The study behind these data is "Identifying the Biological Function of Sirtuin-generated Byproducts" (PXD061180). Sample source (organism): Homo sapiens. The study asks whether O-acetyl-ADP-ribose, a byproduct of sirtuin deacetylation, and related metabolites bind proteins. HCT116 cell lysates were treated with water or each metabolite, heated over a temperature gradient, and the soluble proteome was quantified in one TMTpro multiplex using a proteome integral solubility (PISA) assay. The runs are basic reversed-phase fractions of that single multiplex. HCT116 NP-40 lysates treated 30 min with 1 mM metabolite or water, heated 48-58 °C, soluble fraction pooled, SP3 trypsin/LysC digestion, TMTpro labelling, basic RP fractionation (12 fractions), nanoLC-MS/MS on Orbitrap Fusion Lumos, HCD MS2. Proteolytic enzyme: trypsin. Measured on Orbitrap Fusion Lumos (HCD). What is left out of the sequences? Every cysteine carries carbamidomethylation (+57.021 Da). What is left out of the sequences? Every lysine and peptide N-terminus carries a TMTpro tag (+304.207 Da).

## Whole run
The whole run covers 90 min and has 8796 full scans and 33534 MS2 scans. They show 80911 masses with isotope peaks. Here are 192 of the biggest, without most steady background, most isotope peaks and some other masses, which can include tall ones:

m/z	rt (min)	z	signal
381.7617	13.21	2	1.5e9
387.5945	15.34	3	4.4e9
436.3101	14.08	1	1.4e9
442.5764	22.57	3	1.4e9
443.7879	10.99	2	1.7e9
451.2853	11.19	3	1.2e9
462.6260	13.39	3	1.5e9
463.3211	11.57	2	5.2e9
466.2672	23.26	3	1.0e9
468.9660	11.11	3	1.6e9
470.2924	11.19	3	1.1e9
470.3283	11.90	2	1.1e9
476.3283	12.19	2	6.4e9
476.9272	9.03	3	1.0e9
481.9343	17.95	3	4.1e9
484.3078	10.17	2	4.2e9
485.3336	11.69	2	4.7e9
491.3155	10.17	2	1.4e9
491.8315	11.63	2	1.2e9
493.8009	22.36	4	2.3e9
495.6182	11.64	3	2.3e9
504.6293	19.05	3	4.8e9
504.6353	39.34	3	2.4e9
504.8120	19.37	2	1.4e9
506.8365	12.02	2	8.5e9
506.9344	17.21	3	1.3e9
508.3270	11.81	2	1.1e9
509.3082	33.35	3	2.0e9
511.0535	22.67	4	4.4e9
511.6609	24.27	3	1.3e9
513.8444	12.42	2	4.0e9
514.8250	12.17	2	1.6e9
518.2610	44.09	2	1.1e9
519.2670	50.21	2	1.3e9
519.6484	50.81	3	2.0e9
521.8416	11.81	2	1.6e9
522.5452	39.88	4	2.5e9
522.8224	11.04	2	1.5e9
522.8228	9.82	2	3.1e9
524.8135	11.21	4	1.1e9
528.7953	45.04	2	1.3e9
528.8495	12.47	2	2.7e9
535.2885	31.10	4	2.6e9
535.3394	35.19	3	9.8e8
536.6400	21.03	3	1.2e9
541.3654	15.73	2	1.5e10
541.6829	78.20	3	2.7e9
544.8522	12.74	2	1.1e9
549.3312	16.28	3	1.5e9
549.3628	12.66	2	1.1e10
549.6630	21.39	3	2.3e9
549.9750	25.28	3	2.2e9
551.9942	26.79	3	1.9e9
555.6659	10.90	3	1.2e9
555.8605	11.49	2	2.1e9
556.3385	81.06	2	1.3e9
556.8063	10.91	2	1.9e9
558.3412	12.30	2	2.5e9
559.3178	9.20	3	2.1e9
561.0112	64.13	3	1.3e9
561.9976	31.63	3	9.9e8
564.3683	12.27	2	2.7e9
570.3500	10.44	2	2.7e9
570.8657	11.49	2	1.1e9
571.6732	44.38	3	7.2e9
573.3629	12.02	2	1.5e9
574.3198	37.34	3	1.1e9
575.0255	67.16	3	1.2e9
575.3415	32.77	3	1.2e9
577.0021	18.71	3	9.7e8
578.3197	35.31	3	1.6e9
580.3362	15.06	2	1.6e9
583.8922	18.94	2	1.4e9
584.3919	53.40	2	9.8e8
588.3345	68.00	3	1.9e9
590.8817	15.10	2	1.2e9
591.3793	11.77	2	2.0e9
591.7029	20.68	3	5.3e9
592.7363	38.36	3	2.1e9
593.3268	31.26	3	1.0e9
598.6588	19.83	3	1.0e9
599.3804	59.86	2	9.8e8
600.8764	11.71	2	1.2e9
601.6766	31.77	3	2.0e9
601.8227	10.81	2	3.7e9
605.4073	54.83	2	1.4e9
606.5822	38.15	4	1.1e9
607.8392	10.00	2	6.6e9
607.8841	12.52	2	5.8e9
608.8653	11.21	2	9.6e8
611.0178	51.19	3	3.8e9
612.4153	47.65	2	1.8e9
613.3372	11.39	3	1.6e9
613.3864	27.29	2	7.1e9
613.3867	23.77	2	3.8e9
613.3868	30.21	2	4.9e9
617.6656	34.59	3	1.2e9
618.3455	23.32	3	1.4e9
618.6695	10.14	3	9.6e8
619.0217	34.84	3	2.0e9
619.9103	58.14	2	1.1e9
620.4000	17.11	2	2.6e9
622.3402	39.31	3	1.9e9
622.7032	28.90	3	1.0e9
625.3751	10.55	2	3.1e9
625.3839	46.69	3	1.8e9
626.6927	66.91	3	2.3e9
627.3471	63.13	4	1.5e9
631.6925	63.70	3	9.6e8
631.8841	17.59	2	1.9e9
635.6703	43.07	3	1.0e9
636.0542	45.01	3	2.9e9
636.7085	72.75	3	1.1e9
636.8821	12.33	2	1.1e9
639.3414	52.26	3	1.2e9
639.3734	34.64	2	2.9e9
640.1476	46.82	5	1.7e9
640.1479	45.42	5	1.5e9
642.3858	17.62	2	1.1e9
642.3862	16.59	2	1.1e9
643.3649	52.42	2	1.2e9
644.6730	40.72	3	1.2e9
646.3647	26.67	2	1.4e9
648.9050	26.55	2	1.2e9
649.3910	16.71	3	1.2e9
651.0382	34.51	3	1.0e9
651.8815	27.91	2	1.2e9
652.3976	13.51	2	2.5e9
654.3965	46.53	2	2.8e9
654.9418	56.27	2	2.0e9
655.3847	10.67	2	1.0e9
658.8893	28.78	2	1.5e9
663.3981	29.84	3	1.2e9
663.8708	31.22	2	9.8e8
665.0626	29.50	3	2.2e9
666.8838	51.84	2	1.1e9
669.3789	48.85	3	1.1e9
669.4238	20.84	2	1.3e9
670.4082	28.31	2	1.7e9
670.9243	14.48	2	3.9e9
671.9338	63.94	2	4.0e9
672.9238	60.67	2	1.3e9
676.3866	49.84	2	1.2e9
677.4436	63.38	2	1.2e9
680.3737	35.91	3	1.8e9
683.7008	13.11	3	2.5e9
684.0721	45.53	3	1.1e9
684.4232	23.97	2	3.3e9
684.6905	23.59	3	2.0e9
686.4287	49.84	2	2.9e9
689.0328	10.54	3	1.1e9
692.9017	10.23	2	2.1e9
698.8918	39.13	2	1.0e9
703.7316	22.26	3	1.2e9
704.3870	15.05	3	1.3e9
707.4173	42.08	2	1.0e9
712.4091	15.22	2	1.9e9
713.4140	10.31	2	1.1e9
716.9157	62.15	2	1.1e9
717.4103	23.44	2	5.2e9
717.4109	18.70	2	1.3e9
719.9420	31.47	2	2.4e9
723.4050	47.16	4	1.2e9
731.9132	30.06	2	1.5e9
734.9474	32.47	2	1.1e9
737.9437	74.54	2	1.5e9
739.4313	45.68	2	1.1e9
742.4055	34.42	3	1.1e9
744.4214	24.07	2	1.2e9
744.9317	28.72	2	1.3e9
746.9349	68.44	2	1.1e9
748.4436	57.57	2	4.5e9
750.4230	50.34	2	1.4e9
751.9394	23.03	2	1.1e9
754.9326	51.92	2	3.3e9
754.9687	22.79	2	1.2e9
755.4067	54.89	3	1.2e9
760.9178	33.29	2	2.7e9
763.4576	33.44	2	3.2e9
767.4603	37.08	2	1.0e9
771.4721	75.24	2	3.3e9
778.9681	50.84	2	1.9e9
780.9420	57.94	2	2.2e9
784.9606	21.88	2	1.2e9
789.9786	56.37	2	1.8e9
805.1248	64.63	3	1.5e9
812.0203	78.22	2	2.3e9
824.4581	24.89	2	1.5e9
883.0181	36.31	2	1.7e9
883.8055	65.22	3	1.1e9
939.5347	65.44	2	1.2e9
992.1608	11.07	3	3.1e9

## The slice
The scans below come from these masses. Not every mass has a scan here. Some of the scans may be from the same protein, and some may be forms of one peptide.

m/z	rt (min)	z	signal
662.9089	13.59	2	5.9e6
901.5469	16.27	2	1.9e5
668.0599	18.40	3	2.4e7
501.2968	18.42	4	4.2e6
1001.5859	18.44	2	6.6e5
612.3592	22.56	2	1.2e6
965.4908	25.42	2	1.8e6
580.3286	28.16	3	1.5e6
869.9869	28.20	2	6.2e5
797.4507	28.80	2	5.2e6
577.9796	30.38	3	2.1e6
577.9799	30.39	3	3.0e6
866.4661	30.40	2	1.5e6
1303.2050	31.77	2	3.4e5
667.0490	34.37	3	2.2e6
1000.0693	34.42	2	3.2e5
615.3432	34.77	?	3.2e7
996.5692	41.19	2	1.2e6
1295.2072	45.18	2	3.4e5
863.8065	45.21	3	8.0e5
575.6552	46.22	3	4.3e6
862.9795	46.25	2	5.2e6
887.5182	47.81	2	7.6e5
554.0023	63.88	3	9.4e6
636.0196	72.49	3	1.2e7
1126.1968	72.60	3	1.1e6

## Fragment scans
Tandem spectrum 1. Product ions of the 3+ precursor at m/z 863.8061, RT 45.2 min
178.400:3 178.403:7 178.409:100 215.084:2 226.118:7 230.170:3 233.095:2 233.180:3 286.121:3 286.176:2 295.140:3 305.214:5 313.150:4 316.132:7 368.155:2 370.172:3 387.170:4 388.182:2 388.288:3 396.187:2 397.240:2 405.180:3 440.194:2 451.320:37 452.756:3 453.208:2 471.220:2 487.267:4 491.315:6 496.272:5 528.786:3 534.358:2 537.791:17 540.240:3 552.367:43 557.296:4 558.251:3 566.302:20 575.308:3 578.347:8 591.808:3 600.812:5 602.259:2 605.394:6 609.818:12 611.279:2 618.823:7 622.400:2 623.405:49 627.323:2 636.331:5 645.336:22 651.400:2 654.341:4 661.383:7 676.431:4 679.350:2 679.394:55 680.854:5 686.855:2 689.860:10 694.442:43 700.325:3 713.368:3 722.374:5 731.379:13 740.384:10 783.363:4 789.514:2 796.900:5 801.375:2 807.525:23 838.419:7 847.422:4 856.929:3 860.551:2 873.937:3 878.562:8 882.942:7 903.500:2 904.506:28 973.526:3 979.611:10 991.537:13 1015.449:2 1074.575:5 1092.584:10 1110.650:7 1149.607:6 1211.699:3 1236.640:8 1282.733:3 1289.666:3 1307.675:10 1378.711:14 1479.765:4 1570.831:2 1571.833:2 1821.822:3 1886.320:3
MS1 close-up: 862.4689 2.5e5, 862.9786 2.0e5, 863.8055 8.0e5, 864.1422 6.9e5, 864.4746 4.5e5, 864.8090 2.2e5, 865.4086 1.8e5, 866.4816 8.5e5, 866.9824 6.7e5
Ions assigned:
int TM-H2O	215.08
int PQ	226.12
int TM	233.10
int TAL	286.18
int PQS-H2O	295.14
tag ion	305.21
int PQS	313.15
int ATMT	405.18
y1	451.32
int PQSTG	471.22
b2	491.32
y2-H2O	534.36
y2	552.37
int PQSTGS	558.25
b3	578.35
y3-H2O	605.39
y3	623.41
a4	651.40
b4-H2O	661.38
y4-H2O	676.43
b4	679.39
y4	694.44
y5-H2O	789.51
y5	807.53
y6-H2O	860.55
y6	878.56
b6	904.51
b7-H2O	973.53
y7	979.61
b7	991.54
b8-H2O	1074.58
b8	1092.58
y8	1110.65
b9	1149.61
y9	1211.70
b10	1236.64
y10	1282.73
b11-H2O	1289.67
b11	1307.68
b12	1378.71
b13	1479.77
Match: SVSTPQSTGSAATMTALAATK
Probability: 0.99
From: Synergin gamma (SYNRG, Q9UMZ2)

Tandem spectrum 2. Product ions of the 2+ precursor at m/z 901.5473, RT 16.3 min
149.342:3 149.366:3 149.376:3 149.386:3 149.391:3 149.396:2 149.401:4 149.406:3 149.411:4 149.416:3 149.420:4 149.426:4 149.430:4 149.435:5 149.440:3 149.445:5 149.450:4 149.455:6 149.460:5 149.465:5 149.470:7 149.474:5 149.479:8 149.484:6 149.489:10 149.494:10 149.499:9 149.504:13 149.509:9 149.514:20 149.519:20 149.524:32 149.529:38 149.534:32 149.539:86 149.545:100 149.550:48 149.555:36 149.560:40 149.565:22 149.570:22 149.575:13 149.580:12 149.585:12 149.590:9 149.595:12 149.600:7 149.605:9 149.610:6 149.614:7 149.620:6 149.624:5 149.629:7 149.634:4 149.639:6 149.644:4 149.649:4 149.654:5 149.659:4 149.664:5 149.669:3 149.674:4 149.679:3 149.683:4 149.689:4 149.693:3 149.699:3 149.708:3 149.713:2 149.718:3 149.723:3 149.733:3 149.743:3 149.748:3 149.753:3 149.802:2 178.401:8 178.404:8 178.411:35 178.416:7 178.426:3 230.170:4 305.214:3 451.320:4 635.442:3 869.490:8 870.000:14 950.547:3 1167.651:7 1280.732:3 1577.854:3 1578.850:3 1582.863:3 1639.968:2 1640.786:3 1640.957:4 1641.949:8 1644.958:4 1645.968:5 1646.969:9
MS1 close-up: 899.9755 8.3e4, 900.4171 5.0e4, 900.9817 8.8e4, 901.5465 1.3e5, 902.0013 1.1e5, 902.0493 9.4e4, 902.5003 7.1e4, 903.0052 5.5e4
Ions assigned:
tag ion	305.21
y1	451.32
y3	635.44
y6	950.55
b5	1167.65
b6	1280.73
Match: KDEADLAK
Probability: 0.85
From: ATP-dependent RNA helicase DHX29 (DHX29, Q7Z478)

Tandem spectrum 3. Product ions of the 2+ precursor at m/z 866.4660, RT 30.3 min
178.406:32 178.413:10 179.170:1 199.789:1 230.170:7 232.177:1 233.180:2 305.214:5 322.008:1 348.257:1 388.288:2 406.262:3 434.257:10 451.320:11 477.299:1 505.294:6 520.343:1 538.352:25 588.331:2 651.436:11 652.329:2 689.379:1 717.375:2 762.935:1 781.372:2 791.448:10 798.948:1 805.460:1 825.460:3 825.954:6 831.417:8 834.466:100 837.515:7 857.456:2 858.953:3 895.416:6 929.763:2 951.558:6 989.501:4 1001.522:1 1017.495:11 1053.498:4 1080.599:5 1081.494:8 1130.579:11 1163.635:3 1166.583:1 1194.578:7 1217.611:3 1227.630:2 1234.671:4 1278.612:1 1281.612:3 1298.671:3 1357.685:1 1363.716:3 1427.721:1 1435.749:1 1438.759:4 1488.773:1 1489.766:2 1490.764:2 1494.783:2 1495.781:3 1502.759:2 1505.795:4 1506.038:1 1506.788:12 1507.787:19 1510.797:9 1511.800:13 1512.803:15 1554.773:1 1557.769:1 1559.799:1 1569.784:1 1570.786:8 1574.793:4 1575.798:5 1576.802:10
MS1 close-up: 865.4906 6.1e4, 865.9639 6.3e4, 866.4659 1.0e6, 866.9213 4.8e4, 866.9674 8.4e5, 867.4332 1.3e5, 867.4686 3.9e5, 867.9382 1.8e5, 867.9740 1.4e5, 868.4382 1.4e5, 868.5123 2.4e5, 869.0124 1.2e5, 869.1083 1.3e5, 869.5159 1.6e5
Ions assigned:
tag ion	305.21
a1	406.26
b1	434.26
y1	451.32
a2	477.30
b2	505.29
y2-H2O	520.34
y2	538.35
b3-CH4SO	588.33
y3	651.44
b3	652.33
b4-CH4SO	717.38
b4	781.37
b5-CH4SO	831.42
parent-CH4SO²⁺	834.47
y4	837.52
parent-H2O²⁺	857.46
b5	895.42
y5	951.56
b6-CH4SO	1017.50
a6	1053.50
y6	1080.60
b6	1081.49
b7-CH4SO	1130.58
y7-CH4SO	1163.64
a7	1166.58
b7	1194.58
b8-CH4SO	1217.61
y7	1227.63
y8-CH4SO	1234.67
b8	1281.61
y8	1298.67
Match: EAM(+15.99)ENWISK
Probability: 0.99
From: WD repeat, SAM and U-box domain-containing protein 1 (WDSUB1, Q8N9V3)

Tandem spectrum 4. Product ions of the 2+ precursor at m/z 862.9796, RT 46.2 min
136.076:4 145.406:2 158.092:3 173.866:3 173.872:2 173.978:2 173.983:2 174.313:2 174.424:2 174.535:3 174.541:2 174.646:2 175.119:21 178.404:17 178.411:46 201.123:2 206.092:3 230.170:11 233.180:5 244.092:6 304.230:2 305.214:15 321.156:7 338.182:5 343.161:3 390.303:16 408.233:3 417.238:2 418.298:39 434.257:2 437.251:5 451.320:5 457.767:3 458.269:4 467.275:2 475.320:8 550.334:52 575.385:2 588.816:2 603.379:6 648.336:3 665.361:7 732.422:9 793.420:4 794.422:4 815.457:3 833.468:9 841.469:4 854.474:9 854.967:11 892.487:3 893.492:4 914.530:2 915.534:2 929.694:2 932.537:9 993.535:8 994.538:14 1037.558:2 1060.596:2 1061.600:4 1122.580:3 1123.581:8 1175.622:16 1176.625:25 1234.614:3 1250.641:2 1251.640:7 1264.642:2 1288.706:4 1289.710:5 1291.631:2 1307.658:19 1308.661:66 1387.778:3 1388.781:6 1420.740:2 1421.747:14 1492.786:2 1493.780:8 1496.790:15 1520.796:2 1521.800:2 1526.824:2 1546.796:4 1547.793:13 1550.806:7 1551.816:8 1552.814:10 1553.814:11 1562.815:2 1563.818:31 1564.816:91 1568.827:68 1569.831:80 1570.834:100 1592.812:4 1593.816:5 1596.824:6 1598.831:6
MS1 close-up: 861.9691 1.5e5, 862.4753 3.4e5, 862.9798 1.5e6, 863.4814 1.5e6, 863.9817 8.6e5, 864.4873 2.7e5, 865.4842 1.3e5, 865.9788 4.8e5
Ions assigned:
immonium Y	136.08
y1-NH3	158.09
y1	175.12
tag ion	305.21
y2-NH3	321.16
y2	338.18
int VQD	343.16
a1	390.30
b1	418.30
y3	437.25
b2	475.32
y4	550.33
a3	575.39
b3	603.38
y5-NH3	648.34
y5	665.36
b4	732.42
y6	793.42
b5-H2O	815.46
b5	833.47
y7	892.49
b6-H2O	914.53
b6-H2O isotope	915.53
b6	932.54
y8	993.54
b7	1060.60
y9	1122.58
b8	1175.62
y10	1250.64
b9	1288.71
b9 isotope	1289.71
y11	1307.66
b10	1387.78
Match: IGQETVQDIVYR
Probability: 0.99
From: Mediator of RNA polymerase II transcription subunit 30 (MED30, Q96HR3)

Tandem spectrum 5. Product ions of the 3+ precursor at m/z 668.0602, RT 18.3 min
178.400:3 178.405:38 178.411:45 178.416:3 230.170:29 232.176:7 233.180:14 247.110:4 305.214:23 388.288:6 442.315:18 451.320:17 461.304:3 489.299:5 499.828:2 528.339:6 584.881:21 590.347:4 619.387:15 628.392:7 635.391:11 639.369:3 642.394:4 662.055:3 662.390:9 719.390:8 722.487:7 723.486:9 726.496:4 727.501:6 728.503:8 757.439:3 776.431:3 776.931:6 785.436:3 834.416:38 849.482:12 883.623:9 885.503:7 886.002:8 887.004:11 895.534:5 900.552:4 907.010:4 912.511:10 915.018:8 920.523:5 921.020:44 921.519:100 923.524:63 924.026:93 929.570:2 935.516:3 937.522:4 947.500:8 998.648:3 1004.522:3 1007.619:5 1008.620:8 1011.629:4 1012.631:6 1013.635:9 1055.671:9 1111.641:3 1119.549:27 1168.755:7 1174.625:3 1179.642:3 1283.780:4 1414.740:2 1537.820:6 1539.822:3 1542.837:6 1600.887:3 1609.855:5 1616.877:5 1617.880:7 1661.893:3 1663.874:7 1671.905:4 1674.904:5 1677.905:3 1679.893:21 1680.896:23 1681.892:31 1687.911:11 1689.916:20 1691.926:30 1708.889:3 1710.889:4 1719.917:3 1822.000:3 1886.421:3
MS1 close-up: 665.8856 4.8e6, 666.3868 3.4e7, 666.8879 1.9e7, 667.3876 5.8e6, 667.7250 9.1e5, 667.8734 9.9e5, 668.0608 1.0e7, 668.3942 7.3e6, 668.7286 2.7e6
Ions assigned:
tag ion	305.21
y2²⁺	442.32
y1	451.32
a2	461.30
b2	489.30
y3²⁺	499.83
y4²⁺	528.34
y5²⁺	584.88
b3	590.35
y6²⁺	642.39
parent-H2O³⁺	662.06
parent-NH3³⁺	662.39
b4	719.39
y8²⁺	757.44
b9²⁺	776.43
b5	834.42
y2	883.62
b6	947.50
y3	998.65
b7	1004.52
y4	1055.67
b8	1119.55
y5	1168.76
y6	1283.78
Match: PSTEDLGDKK
Probability: 0.99
From: Small ubiquitin-related modifier 1 (SUMO1, P63165)

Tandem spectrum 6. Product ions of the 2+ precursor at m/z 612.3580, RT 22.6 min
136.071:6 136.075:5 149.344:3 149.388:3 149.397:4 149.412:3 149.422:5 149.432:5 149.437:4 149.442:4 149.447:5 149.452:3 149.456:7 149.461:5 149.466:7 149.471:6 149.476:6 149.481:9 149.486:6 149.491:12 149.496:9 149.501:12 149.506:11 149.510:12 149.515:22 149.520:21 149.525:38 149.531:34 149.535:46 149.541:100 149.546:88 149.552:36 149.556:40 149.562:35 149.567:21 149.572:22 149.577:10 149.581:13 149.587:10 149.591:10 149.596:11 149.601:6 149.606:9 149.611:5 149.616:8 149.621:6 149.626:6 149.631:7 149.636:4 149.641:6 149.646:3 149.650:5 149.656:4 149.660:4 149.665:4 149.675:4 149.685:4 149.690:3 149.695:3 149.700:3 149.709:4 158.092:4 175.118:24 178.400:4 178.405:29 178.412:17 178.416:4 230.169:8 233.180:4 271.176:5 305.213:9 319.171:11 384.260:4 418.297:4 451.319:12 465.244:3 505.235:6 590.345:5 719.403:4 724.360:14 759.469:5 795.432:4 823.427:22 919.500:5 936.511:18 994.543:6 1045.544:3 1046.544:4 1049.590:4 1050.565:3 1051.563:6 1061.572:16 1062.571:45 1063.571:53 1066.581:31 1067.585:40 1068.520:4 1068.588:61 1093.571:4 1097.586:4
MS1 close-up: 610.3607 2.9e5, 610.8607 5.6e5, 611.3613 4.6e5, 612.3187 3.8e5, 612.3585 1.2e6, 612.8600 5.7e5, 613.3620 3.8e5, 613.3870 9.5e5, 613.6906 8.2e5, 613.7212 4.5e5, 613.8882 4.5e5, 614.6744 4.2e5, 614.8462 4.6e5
Ions assigned:
y1-NH3	158.09
y1	175.12
y2-NH3	271.18
tag ion	305.21
y3-NH3	384.26
b1	465.24
b4	724.36
y7	759.47
a5	795.43
b5	823.43
b6	936.51
b7	1049.59
Match: CTTGVLLR
Probability: 0.65
From: ATP-dependent RNA helicase DHX29 (DHX29, Q7Z478) (or a close relative), if the peptide is right

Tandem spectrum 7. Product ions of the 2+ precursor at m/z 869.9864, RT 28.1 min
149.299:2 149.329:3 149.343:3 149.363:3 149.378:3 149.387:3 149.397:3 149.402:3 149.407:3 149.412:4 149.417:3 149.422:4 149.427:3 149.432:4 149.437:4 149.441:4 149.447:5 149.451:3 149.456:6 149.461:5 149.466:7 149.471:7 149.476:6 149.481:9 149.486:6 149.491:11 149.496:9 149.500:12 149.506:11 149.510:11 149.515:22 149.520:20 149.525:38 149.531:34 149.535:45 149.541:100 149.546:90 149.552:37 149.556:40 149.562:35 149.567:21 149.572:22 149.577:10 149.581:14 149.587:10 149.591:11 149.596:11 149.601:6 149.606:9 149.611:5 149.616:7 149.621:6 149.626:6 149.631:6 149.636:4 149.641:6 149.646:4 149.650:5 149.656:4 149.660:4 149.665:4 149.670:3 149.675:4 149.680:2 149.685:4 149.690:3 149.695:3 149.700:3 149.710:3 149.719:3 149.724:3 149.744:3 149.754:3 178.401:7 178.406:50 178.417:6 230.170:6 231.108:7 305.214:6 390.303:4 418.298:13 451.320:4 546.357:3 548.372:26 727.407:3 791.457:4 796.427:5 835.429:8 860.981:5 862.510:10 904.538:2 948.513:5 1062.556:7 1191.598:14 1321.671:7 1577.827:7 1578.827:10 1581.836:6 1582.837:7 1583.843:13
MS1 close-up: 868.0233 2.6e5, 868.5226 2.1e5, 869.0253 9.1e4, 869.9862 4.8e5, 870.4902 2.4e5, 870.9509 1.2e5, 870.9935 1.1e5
Ions assigned:
tag ion	305.21
a1	390.30
b1	418.30
y1	451.32
b3	546.36
y2	548.37
y4	791.46
b5	835.43
parent-H2O²⁺	860.98
y5	904.54
b6	948.51
b7	1062.56
b8	1191.60
y9	1321.67
Match: IGACELNEPK
Probability: 0.90
From: ATP-dependent RNA helicase DHX29 (DHX29, Q7Z478)

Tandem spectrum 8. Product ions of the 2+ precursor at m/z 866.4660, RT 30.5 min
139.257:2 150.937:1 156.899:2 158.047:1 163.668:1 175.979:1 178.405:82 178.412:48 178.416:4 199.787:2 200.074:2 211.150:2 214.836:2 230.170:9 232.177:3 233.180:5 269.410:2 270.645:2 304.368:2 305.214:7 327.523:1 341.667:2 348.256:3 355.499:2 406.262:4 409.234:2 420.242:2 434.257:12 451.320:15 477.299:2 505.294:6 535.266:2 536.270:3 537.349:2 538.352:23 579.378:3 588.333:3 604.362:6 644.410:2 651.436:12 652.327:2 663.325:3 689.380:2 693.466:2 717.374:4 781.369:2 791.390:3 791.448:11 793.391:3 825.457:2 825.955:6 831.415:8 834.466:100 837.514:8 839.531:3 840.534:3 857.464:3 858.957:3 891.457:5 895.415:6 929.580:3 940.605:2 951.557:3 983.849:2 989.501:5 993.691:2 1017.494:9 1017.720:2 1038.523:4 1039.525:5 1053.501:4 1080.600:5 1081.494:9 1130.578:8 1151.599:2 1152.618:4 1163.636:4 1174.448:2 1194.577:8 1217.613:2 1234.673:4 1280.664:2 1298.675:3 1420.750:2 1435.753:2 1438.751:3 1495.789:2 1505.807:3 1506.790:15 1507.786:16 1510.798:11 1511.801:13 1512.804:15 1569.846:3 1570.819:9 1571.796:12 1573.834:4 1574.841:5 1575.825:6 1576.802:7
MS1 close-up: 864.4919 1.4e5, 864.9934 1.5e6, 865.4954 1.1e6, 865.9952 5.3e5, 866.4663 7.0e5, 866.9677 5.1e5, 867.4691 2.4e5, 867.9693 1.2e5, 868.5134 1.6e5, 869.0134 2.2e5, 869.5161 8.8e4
Same precursor as scan 3 and at about the same time. Shared peaks include that scan's b7, y1, y2, y3, y4, y5, y6 and y8.
Ions assigned:
tag ion	305.21
a1	406.26
b1	434.26
y1	451.32
a2	477.30
b2	505.29
y2	538.35
b3-CH4SO	588.33
y3	651.44
b3	652.33
b4-CH4SO	717.37
b4	781.37
b5-CH4SO	831.42
parent-CH4SO²⁺	834.47
y4	837.51
parent-H2O²⁺	857.46
b5	895.42
y5	951.56
b6-CH4SO	1017.49
a6	1053.50
y6	1080.60
b6	1081.49
b7-CH4SO	1130.58
y7-CH4SO	1163.64
b7	1194.58
b8-CH4SO	1217.61
y8-CH4SO	1234.67
y8-H2O	1280.66
y8	1298.68
Match: EAM(+15.99)ENWISK
Probability: 0.99
From: WD repeat, SAM and U-box domain-containing protein 1 (WDSUB1, Q8N9V3)

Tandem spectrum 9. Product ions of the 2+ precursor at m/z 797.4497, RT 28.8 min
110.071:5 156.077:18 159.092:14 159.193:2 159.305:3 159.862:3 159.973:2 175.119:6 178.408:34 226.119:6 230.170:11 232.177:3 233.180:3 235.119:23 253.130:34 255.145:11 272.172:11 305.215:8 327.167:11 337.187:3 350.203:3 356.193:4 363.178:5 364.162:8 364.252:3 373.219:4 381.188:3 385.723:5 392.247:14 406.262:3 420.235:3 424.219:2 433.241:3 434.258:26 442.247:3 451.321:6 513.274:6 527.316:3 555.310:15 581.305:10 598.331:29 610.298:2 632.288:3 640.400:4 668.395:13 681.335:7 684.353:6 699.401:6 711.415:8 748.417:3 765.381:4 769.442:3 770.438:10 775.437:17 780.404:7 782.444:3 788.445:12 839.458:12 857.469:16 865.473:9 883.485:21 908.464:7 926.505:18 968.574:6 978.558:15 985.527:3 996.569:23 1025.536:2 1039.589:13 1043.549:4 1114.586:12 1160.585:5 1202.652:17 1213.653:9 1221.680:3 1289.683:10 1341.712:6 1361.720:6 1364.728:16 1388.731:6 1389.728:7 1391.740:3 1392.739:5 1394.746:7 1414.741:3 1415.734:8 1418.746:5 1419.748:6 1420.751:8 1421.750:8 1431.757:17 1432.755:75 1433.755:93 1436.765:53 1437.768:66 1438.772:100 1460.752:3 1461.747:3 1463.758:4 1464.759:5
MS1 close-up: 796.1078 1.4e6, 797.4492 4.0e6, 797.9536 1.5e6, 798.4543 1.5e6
Ions assigned:
y1	175.12
y2-NH3	255.15
y2	272.17
tag ion	305.22
int PQT	327.17
y3-NH3	356.19
a1	364.25
y3	373.22
b1	392.25
int PQTP	424.22
a2	527.32
b2	555.31
y5-NH3	581.31
y5	598.33
a3	640.40
b3	668.40
y6	711.42
parent-H2O²⁺	788.45
b5-H2O	865.47
b5	883.49
y8	926.51
a6	968.57
b6-H2O	978.56
b6	996.57
y9	1039.59
y10	1202.65
b8	1221.68
Match: SYIQSLPQTPR
Probability: 0.99
From: Mitogen-activated protein kinase 13 (MAPK13, O15264)

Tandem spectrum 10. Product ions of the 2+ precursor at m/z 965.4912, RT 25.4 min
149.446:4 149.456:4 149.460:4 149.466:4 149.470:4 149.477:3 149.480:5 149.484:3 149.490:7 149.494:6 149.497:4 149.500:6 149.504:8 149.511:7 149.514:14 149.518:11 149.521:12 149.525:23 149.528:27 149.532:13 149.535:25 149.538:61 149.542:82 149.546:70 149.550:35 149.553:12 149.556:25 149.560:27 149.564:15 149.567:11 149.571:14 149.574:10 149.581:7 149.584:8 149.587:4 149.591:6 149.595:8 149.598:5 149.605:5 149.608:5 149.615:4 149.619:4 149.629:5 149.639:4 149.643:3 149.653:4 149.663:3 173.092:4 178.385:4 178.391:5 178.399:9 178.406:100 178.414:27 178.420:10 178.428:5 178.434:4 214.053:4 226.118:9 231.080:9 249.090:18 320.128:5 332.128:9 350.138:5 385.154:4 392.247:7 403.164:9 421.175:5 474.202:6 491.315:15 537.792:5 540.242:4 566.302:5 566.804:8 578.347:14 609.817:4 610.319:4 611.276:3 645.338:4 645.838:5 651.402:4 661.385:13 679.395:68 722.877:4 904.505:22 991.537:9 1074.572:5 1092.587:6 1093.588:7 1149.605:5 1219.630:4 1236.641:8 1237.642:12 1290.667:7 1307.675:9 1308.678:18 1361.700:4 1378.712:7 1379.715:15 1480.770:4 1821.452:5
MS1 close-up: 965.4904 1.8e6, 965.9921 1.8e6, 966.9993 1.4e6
Compared with scan 1, the neutral mass is about 659.43 Da lighter. The peaks in common include scan 1's b4, b6, b7, b8, b9, b10, b11 and b12.
Ions assigned:
b1	392.25
b2	491.32
b3	578.35
a4	651.40
b4-H2O	661.39
b4	679.40
b6	904.51
b7	991.54
b8-H2O	1074.57
b8	1092.59
b8 isotope	1093.59
b9	1149.61
b10	1236.64
b10 isotope	1237.64
b11	1307.68
b12	1378.71
Match: SVSTPQSTGSAATM(+15.99)TAL
Probability: 0.99
From: Synergin gamma (SYNRG, Q9UMZ2)

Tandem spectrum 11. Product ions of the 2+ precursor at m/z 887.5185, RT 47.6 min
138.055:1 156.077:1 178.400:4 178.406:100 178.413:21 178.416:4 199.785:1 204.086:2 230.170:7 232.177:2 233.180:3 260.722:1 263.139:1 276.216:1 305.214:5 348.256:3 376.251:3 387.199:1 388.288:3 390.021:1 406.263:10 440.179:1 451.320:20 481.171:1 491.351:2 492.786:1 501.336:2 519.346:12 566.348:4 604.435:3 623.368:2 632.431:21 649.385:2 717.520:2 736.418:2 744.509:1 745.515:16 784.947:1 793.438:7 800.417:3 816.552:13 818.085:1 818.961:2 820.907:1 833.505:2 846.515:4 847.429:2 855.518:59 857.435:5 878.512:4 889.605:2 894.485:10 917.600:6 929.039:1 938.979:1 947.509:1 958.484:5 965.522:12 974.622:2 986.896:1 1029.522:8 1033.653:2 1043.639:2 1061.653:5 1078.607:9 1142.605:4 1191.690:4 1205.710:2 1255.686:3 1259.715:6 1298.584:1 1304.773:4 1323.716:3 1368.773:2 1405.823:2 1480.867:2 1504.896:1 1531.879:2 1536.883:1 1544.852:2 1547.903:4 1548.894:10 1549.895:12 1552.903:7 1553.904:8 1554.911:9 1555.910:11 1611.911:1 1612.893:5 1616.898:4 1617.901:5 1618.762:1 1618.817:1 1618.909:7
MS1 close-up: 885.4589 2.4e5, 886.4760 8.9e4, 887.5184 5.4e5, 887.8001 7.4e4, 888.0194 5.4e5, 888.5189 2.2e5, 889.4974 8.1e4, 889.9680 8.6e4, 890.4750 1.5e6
Ions assigned:
tag ion	305.21
b1	406.26
y1	451.32
a2	491.35
b2-H2O	501.34
b2	519.35
y2	566.35
a3	604.44
b3	632.43
y3-CH4SO	649.39
a4	717.52
y4-CH4SO	736.42
b4	745.52
y5-CH4SO	793.44
y4	800.42
b5	816.55
parent-CH4SO²⁺	855.52
y5	857.44
parent-H2O²⁺	878.51
a6	889.61
y6-CH4SO	894.49
b6	917.60
y6	958.48
y7-CH4SO	965.52
b7	974.62
y7	1029.52
a8	1033.65
b8-H2O	1043.64
b8	1061.65
y8-CH4SO	1078.61
y8	1142.61
y9-CH4SO	1191.69
y9	1255.69
b10-CH4SO	1259.72
y10-CH4SO	1304.77
b10	1323.72
y10	1368.77
Match: TLLLATGSM(+15.99)DK
Probability: 0.99
From: WD repeat, SAM and U-box domain-containing protein 1 (WDSUB1, Q8N9V3)

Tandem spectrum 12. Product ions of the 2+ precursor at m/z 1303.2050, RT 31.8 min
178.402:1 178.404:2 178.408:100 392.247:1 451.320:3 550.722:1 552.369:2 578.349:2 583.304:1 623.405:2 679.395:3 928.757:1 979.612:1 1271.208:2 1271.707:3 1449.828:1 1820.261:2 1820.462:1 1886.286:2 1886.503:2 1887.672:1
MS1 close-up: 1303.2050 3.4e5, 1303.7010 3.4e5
Relative to scan 1, this peptide measures about 16.00 Da heavier. Recurring here: that scan's b3, b4, y1, y2, y3 and y7.
Ions assigned:
b1	392.25
y1	451.32
y2	552.37
b3	578.35
y3	623.41
b4	679.40
y7	979.61
parent-CH4SO²⁺	1271.21
parent-CH4SO²⁺ isotope	1271.71
y13-CH4SO	1449.83
Match: SVSTPQSTGSAATM(+15.99)TALAATK
Probability: 0.90
From: Synergin gamma (SYNRG, Q9UMZ2)

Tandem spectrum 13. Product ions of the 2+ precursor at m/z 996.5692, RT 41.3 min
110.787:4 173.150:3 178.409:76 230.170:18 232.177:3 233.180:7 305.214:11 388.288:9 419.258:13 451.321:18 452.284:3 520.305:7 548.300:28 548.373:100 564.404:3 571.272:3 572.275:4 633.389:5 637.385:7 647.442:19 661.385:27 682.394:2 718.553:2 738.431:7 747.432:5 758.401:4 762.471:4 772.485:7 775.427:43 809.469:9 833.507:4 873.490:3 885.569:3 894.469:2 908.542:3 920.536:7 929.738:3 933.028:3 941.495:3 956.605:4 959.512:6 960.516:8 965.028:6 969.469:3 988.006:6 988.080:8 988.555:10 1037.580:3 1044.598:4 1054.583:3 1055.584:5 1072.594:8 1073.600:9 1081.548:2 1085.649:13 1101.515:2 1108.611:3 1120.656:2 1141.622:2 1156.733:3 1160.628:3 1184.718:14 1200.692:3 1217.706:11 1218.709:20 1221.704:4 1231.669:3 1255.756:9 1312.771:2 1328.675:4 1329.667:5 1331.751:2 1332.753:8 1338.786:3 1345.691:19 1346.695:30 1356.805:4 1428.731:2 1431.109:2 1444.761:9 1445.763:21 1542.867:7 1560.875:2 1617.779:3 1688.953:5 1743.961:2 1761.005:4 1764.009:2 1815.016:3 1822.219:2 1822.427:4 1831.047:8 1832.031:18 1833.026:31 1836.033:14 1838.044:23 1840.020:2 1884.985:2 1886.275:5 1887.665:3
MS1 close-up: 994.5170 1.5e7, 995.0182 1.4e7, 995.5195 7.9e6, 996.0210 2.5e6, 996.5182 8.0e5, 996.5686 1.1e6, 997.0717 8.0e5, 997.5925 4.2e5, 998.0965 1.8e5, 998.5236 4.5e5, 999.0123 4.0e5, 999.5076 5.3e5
Ions assigned:
tag ion	305.21
b1	419.26
y1	451.32
a2	520.31
b2	548.30
y2	548.37
int PSLSAD	571.27
a3	633.39
y3	647.44
b3	661.39
a4	747.43
b4-NH3	758.40
y4	762.47
b4	775.43
y5	833.51
y6	920.54
b6-H2O	941.50
b6	959.51
a7	1044.60
b7-H2O	1054.58
b7	1072.59
b7 isotope	1073.60
y8	1120.66
b8-H2O	1141.62
y9	1217.71
b10-NH3	1328.68
y10	1331.75
b10	1345.69
b10 isotope	1346.70
b11	1444.76
Match: NEINPSLSADVPK
Probability: 0.99
From: Ethanolamine kinase 2 (ETNK2, Q9NVF9)

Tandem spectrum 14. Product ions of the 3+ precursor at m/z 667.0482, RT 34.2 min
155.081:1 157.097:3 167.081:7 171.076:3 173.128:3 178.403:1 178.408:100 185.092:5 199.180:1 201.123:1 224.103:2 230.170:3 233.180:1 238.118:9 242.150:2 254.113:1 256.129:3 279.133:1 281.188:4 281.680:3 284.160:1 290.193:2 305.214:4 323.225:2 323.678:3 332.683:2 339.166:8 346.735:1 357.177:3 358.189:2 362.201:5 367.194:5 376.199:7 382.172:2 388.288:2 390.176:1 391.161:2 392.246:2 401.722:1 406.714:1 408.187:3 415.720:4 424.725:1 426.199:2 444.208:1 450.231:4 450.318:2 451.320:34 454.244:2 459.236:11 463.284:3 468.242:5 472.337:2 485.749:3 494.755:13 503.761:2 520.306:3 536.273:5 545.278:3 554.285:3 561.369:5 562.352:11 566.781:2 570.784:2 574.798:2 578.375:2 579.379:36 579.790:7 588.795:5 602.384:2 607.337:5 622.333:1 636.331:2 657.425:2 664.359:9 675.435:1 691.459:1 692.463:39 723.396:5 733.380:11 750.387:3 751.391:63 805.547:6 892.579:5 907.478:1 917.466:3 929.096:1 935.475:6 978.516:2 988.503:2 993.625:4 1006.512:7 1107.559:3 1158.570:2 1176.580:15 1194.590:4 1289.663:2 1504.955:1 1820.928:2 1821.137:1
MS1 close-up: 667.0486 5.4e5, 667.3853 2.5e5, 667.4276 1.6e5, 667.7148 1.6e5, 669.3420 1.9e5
Ions assigned:
int SP-CO	157.10
int SP-H2O	167.08
int SI-CO	173.13
int SP	185.09
int SI	201.12
int PSA-H2O	238.12
int LQ	242.15
int PSA	256.13
y2-NH3²⁺	281.68
y2²⁺	290.19
tag ion	305.21
y3²⁺	346.74
int PSAT	357.18
b1	392.25
int PSATS	444.21
y1	451.32
b2	463.28
b3	520.31
y2-H2O	561.37
y2-NH3	562.35
y2	579.38
b4	607.34
b5	664.36
y3-NH3	675.44
y3	692.46
a6	723.40
b6-H2O	733.38
b6	751.39
y4	805.55
y5	892.58
a8	907.48
b8-H2O	917.47
b8	935.48
a9	978.52
b9-H2O	988.50
y6	993.63
b9	1006.51
b10	1107.56
b11-H2O	1176.58
b11	1194.59
b12-H2O	1289.66
Match: SAGSGSPSATSILQK
Probability: 0.99
From: Synergin gamma (SYNRG, Q9UMZ2)

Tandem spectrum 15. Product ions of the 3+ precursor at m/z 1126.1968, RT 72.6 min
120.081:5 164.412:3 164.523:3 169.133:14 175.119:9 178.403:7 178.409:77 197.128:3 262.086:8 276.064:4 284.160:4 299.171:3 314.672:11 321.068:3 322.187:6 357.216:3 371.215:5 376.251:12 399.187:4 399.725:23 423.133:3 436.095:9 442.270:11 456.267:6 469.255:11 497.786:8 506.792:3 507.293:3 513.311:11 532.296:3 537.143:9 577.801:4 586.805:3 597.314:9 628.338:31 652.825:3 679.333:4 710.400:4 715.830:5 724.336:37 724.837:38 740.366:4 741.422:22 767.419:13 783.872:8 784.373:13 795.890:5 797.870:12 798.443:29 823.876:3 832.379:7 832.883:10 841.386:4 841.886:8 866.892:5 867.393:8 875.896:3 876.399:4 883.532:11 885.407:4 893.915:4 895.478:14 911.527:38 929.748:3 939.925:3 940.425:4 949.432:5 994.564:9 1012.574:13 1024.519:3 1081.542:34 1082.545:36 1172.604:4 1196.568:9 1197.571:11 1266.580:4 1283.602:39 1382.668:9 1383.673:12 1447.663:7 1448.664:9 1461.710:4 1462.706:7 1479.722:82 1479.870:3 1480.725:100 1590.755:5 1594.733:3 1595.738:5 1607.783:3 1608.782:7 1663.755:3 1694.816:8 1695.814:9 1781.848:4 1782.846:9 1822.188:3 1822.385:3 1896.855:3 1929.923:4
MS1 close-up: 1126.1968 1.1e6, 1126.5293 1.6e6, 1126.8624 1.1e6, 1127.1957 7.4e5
Ions assigned:
immonium F	120.08
int PV-CO	169.13
y1	175.12
int PV	197.13
int TC	262.09
int CD	276.06
int PVS	284.16
int QGL	299.17
b3²⁺	314.67
int CC	321.07
y2	322.19
b4²⁺	371.22
b1	376.25
int PVSD	399.19
b5²⁺	399.73
int CDF	423.13
int CCD	436.10
b6²⁺	456.27
y3	469.26
b7-H2O²⁺	497.79
b7²⁺	506.79
b7²⁺ isotope	507.29
b2	513.31
int TCCD	537.14
b8-H2O²⁺	577.80
b8²⁺	586.81
y4	597.31
b3	628.34
y5	710.40
b10²⁺	724.34
b10²⁺ isotope	724.84
y13²⁺	740.37
b4	741.42
y6	767.42
b11²⁺	797.87
b5	798.44
b12-H2O²⁺	832.38
b12-H2O²⁺ isotope	832.88
b12²⁺	841.39
b12²⁺ isotope	841.89
b13-H2O²⁺	875.90
b13-H2O²⁺ isotope	876.40
a6	883.53
y7	895.48
b6	911.53
b14-H2O²⁺	939.93
b14-NH3²⁺	940.43
b7-H2O	994.56
b7	1012.57
y8	1024.52
y9	1081.54
y9 isotope	1082.55
b8	1172.60
y10	1196.57
y10 isotope	1197.57
y11-NH3	1266.58
y11	1283.60
y12	1382.67
y12 isotope	1383.67
b10	1447.66
b10 isotope	1448.66
y13-H2O	1461.71
y13-NH3	1462.71
y13	1479.72
y13 isotope	1480.73
y14-NH3	1590.76
b11	1594.73
b11 isotope	1595.74
y14	1607.78
y14 isotope	1608.78
b12-H2O	1663.76
y15	1694.82
y15 isotope	1695.81
y16	1781.85
y16 isotope	1782.85
b14	1896.86
Match: AHDLGITCCDFSSQPVSDGEQGLQFFR isolated at M+1
Probability: 0.99
From: WD repeat, SAM and U-box domain-containing protein 1 (WDSUB1, Q8N9V3)

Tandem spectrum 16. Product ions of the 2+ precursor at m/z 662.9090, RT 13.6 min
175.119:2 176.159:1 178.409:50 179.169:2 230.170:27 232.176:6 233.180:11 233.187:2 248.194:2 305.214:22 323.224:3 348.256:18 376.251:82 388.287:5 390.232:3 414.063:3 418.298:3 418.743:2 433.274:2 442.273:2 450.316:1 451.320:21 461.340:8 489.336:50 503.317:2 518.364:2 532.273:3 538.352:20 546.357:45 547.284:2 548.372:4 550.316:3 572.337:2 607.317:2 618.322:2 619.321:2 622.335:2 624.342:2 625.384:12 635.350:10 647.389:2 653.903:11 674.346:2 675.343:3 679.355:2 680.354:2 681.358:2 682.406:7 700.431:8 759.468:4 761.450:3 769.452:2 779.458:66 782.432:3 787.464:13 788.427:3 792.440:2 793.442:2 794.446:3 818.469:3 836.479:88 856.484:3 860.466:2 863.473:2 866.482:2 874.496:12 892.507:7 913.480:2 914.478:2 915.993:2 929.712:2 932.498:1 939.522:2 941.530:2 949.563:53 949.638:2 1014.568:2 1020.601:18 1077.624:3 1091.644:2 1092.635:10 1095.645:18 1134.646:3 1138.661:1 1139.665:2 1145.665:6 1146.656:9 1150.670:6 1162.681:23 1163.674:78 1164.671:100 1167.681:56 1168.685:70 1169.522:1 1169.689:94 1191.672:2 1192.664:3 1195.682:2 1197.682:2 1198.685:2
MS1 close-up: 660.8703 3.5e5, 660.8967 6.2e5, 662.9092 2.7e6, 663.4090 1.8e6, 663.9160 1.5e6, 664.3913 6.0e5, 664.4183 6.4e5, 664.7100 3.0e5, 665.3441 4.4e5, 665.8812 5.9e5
Ions assigned:
tag ion	305.21
a1	348.26
b1	376.25
y5²⁺	390.23
y6²⁺	418.74
y1	451.32
a2	461.34
b2	489.34
a3	518.36
y2	538.35
b3	546.36
y3	625.38
parent-H2O²⁺	653.90
y4	682.41
b5	700.43
a6	759.47
y5-H2O	761.45
b6-H2O	769.45
y5	779.46
b6	787.46
y6-H2O	818.47
y6	836.48
b7-H2O	856.48
b7	874.50
y7	949.56
Match: ALGPGSSK
Probability: 0.99
From: Synergin gamma (SYNRG, Q9UMZ2)

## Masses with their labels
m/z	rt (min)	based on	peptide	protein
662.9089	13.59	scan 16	ALGPGSSK	SYNRG
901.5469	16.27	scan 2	KDEADLAK	DHX29
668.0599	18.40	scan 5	PSTEDLGDKK	SUMO1
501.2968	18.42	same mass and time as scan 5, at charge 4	PSTEDLGDKK	SUMO1
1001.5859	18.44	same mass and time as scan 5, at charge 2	PSTEDLGDKK	SUMO1
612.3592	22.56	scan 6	CTTGVLLR (uncertain)	DHX29 (or a close relative), if the peptide is right
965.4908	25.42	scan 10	SVSTPQSTGSAATM(+15.99)TAL	SYNRG
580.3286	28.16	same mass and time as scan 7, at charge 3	IGACELNEPK	DHX29
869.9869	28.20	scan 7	IGACELNEPK	DHX29
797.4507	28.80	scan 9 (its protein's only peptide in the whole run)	SYIQSLPQTPR	MAPK13 (rests on one peptide)
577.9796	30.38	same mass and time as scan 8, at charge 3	EAM(+15.99)ENWISK	WDSUB1
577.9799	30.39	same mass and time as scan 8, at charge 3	EAM(+15.99)ENWISK	WDSUB1
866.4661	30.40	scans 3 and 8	EAM(+15.99)ENWISK	WDSUB1
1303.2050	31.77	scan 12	SVSTPQSTGSAATM(+15.99)TALAATK	SYNRG
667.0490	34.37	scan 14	SAGSGSPSATSILQK	SYNRG
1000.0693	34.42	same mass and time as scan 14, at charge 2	SAGSGSPSATSILQK	SYNRG
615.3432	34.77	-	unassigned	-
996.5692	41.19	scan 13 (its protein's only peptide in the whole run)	NEINPSLSADVPK	ETNK2 (rests on one peptide)
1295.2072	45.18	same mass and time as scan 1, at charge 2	SVSTPQSTGSAATMTALAATK	SYNRG
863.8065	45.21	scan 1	SVSTPQSTGSAATMTALAATK	SYNRG
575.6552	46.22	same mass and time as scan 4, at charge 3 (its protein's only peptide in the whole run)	IGQETVQDIVYR	MED30 (rests on one peptide)
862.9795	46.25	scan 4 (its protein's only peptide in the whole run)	IGQETVQDIVYR	MED30 (rests on one peptide)
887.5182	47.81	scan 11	TLLLATGSM(+15.99)DK	WDSUB1
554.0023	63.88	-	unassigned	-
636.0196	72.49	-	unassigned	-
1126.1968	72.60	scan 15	AHDLGITCCDFSSQPVSDGEQGLQFFR isolated at M+1	WDSUB1

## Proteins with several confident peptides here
- Scans 1, 10, 12, 14 and 16: 4 peptides of Synergin gamma (SYNRG, Q9UMZ2). These scans cover residues 229-236, 642-662 and 914-928 of its 1314 residues.
- Scans 2 and 7: 2 peptides of ATP-dependent RNA helicase DHX29 (DHX29, Q7Z478). These scans cover residues 1056-1065 and 1118-1125 of its 1369 residues. Scan 6 may belong here too.
- Scans 3, 8, 11 and 15: 3 peptides of WD repeat, SAM and U-box domain-containing protein 1 (WDSUB1, Q8N9V3). These scans cover residues 178-204, 293-303 and 432-440 of its 476 residues.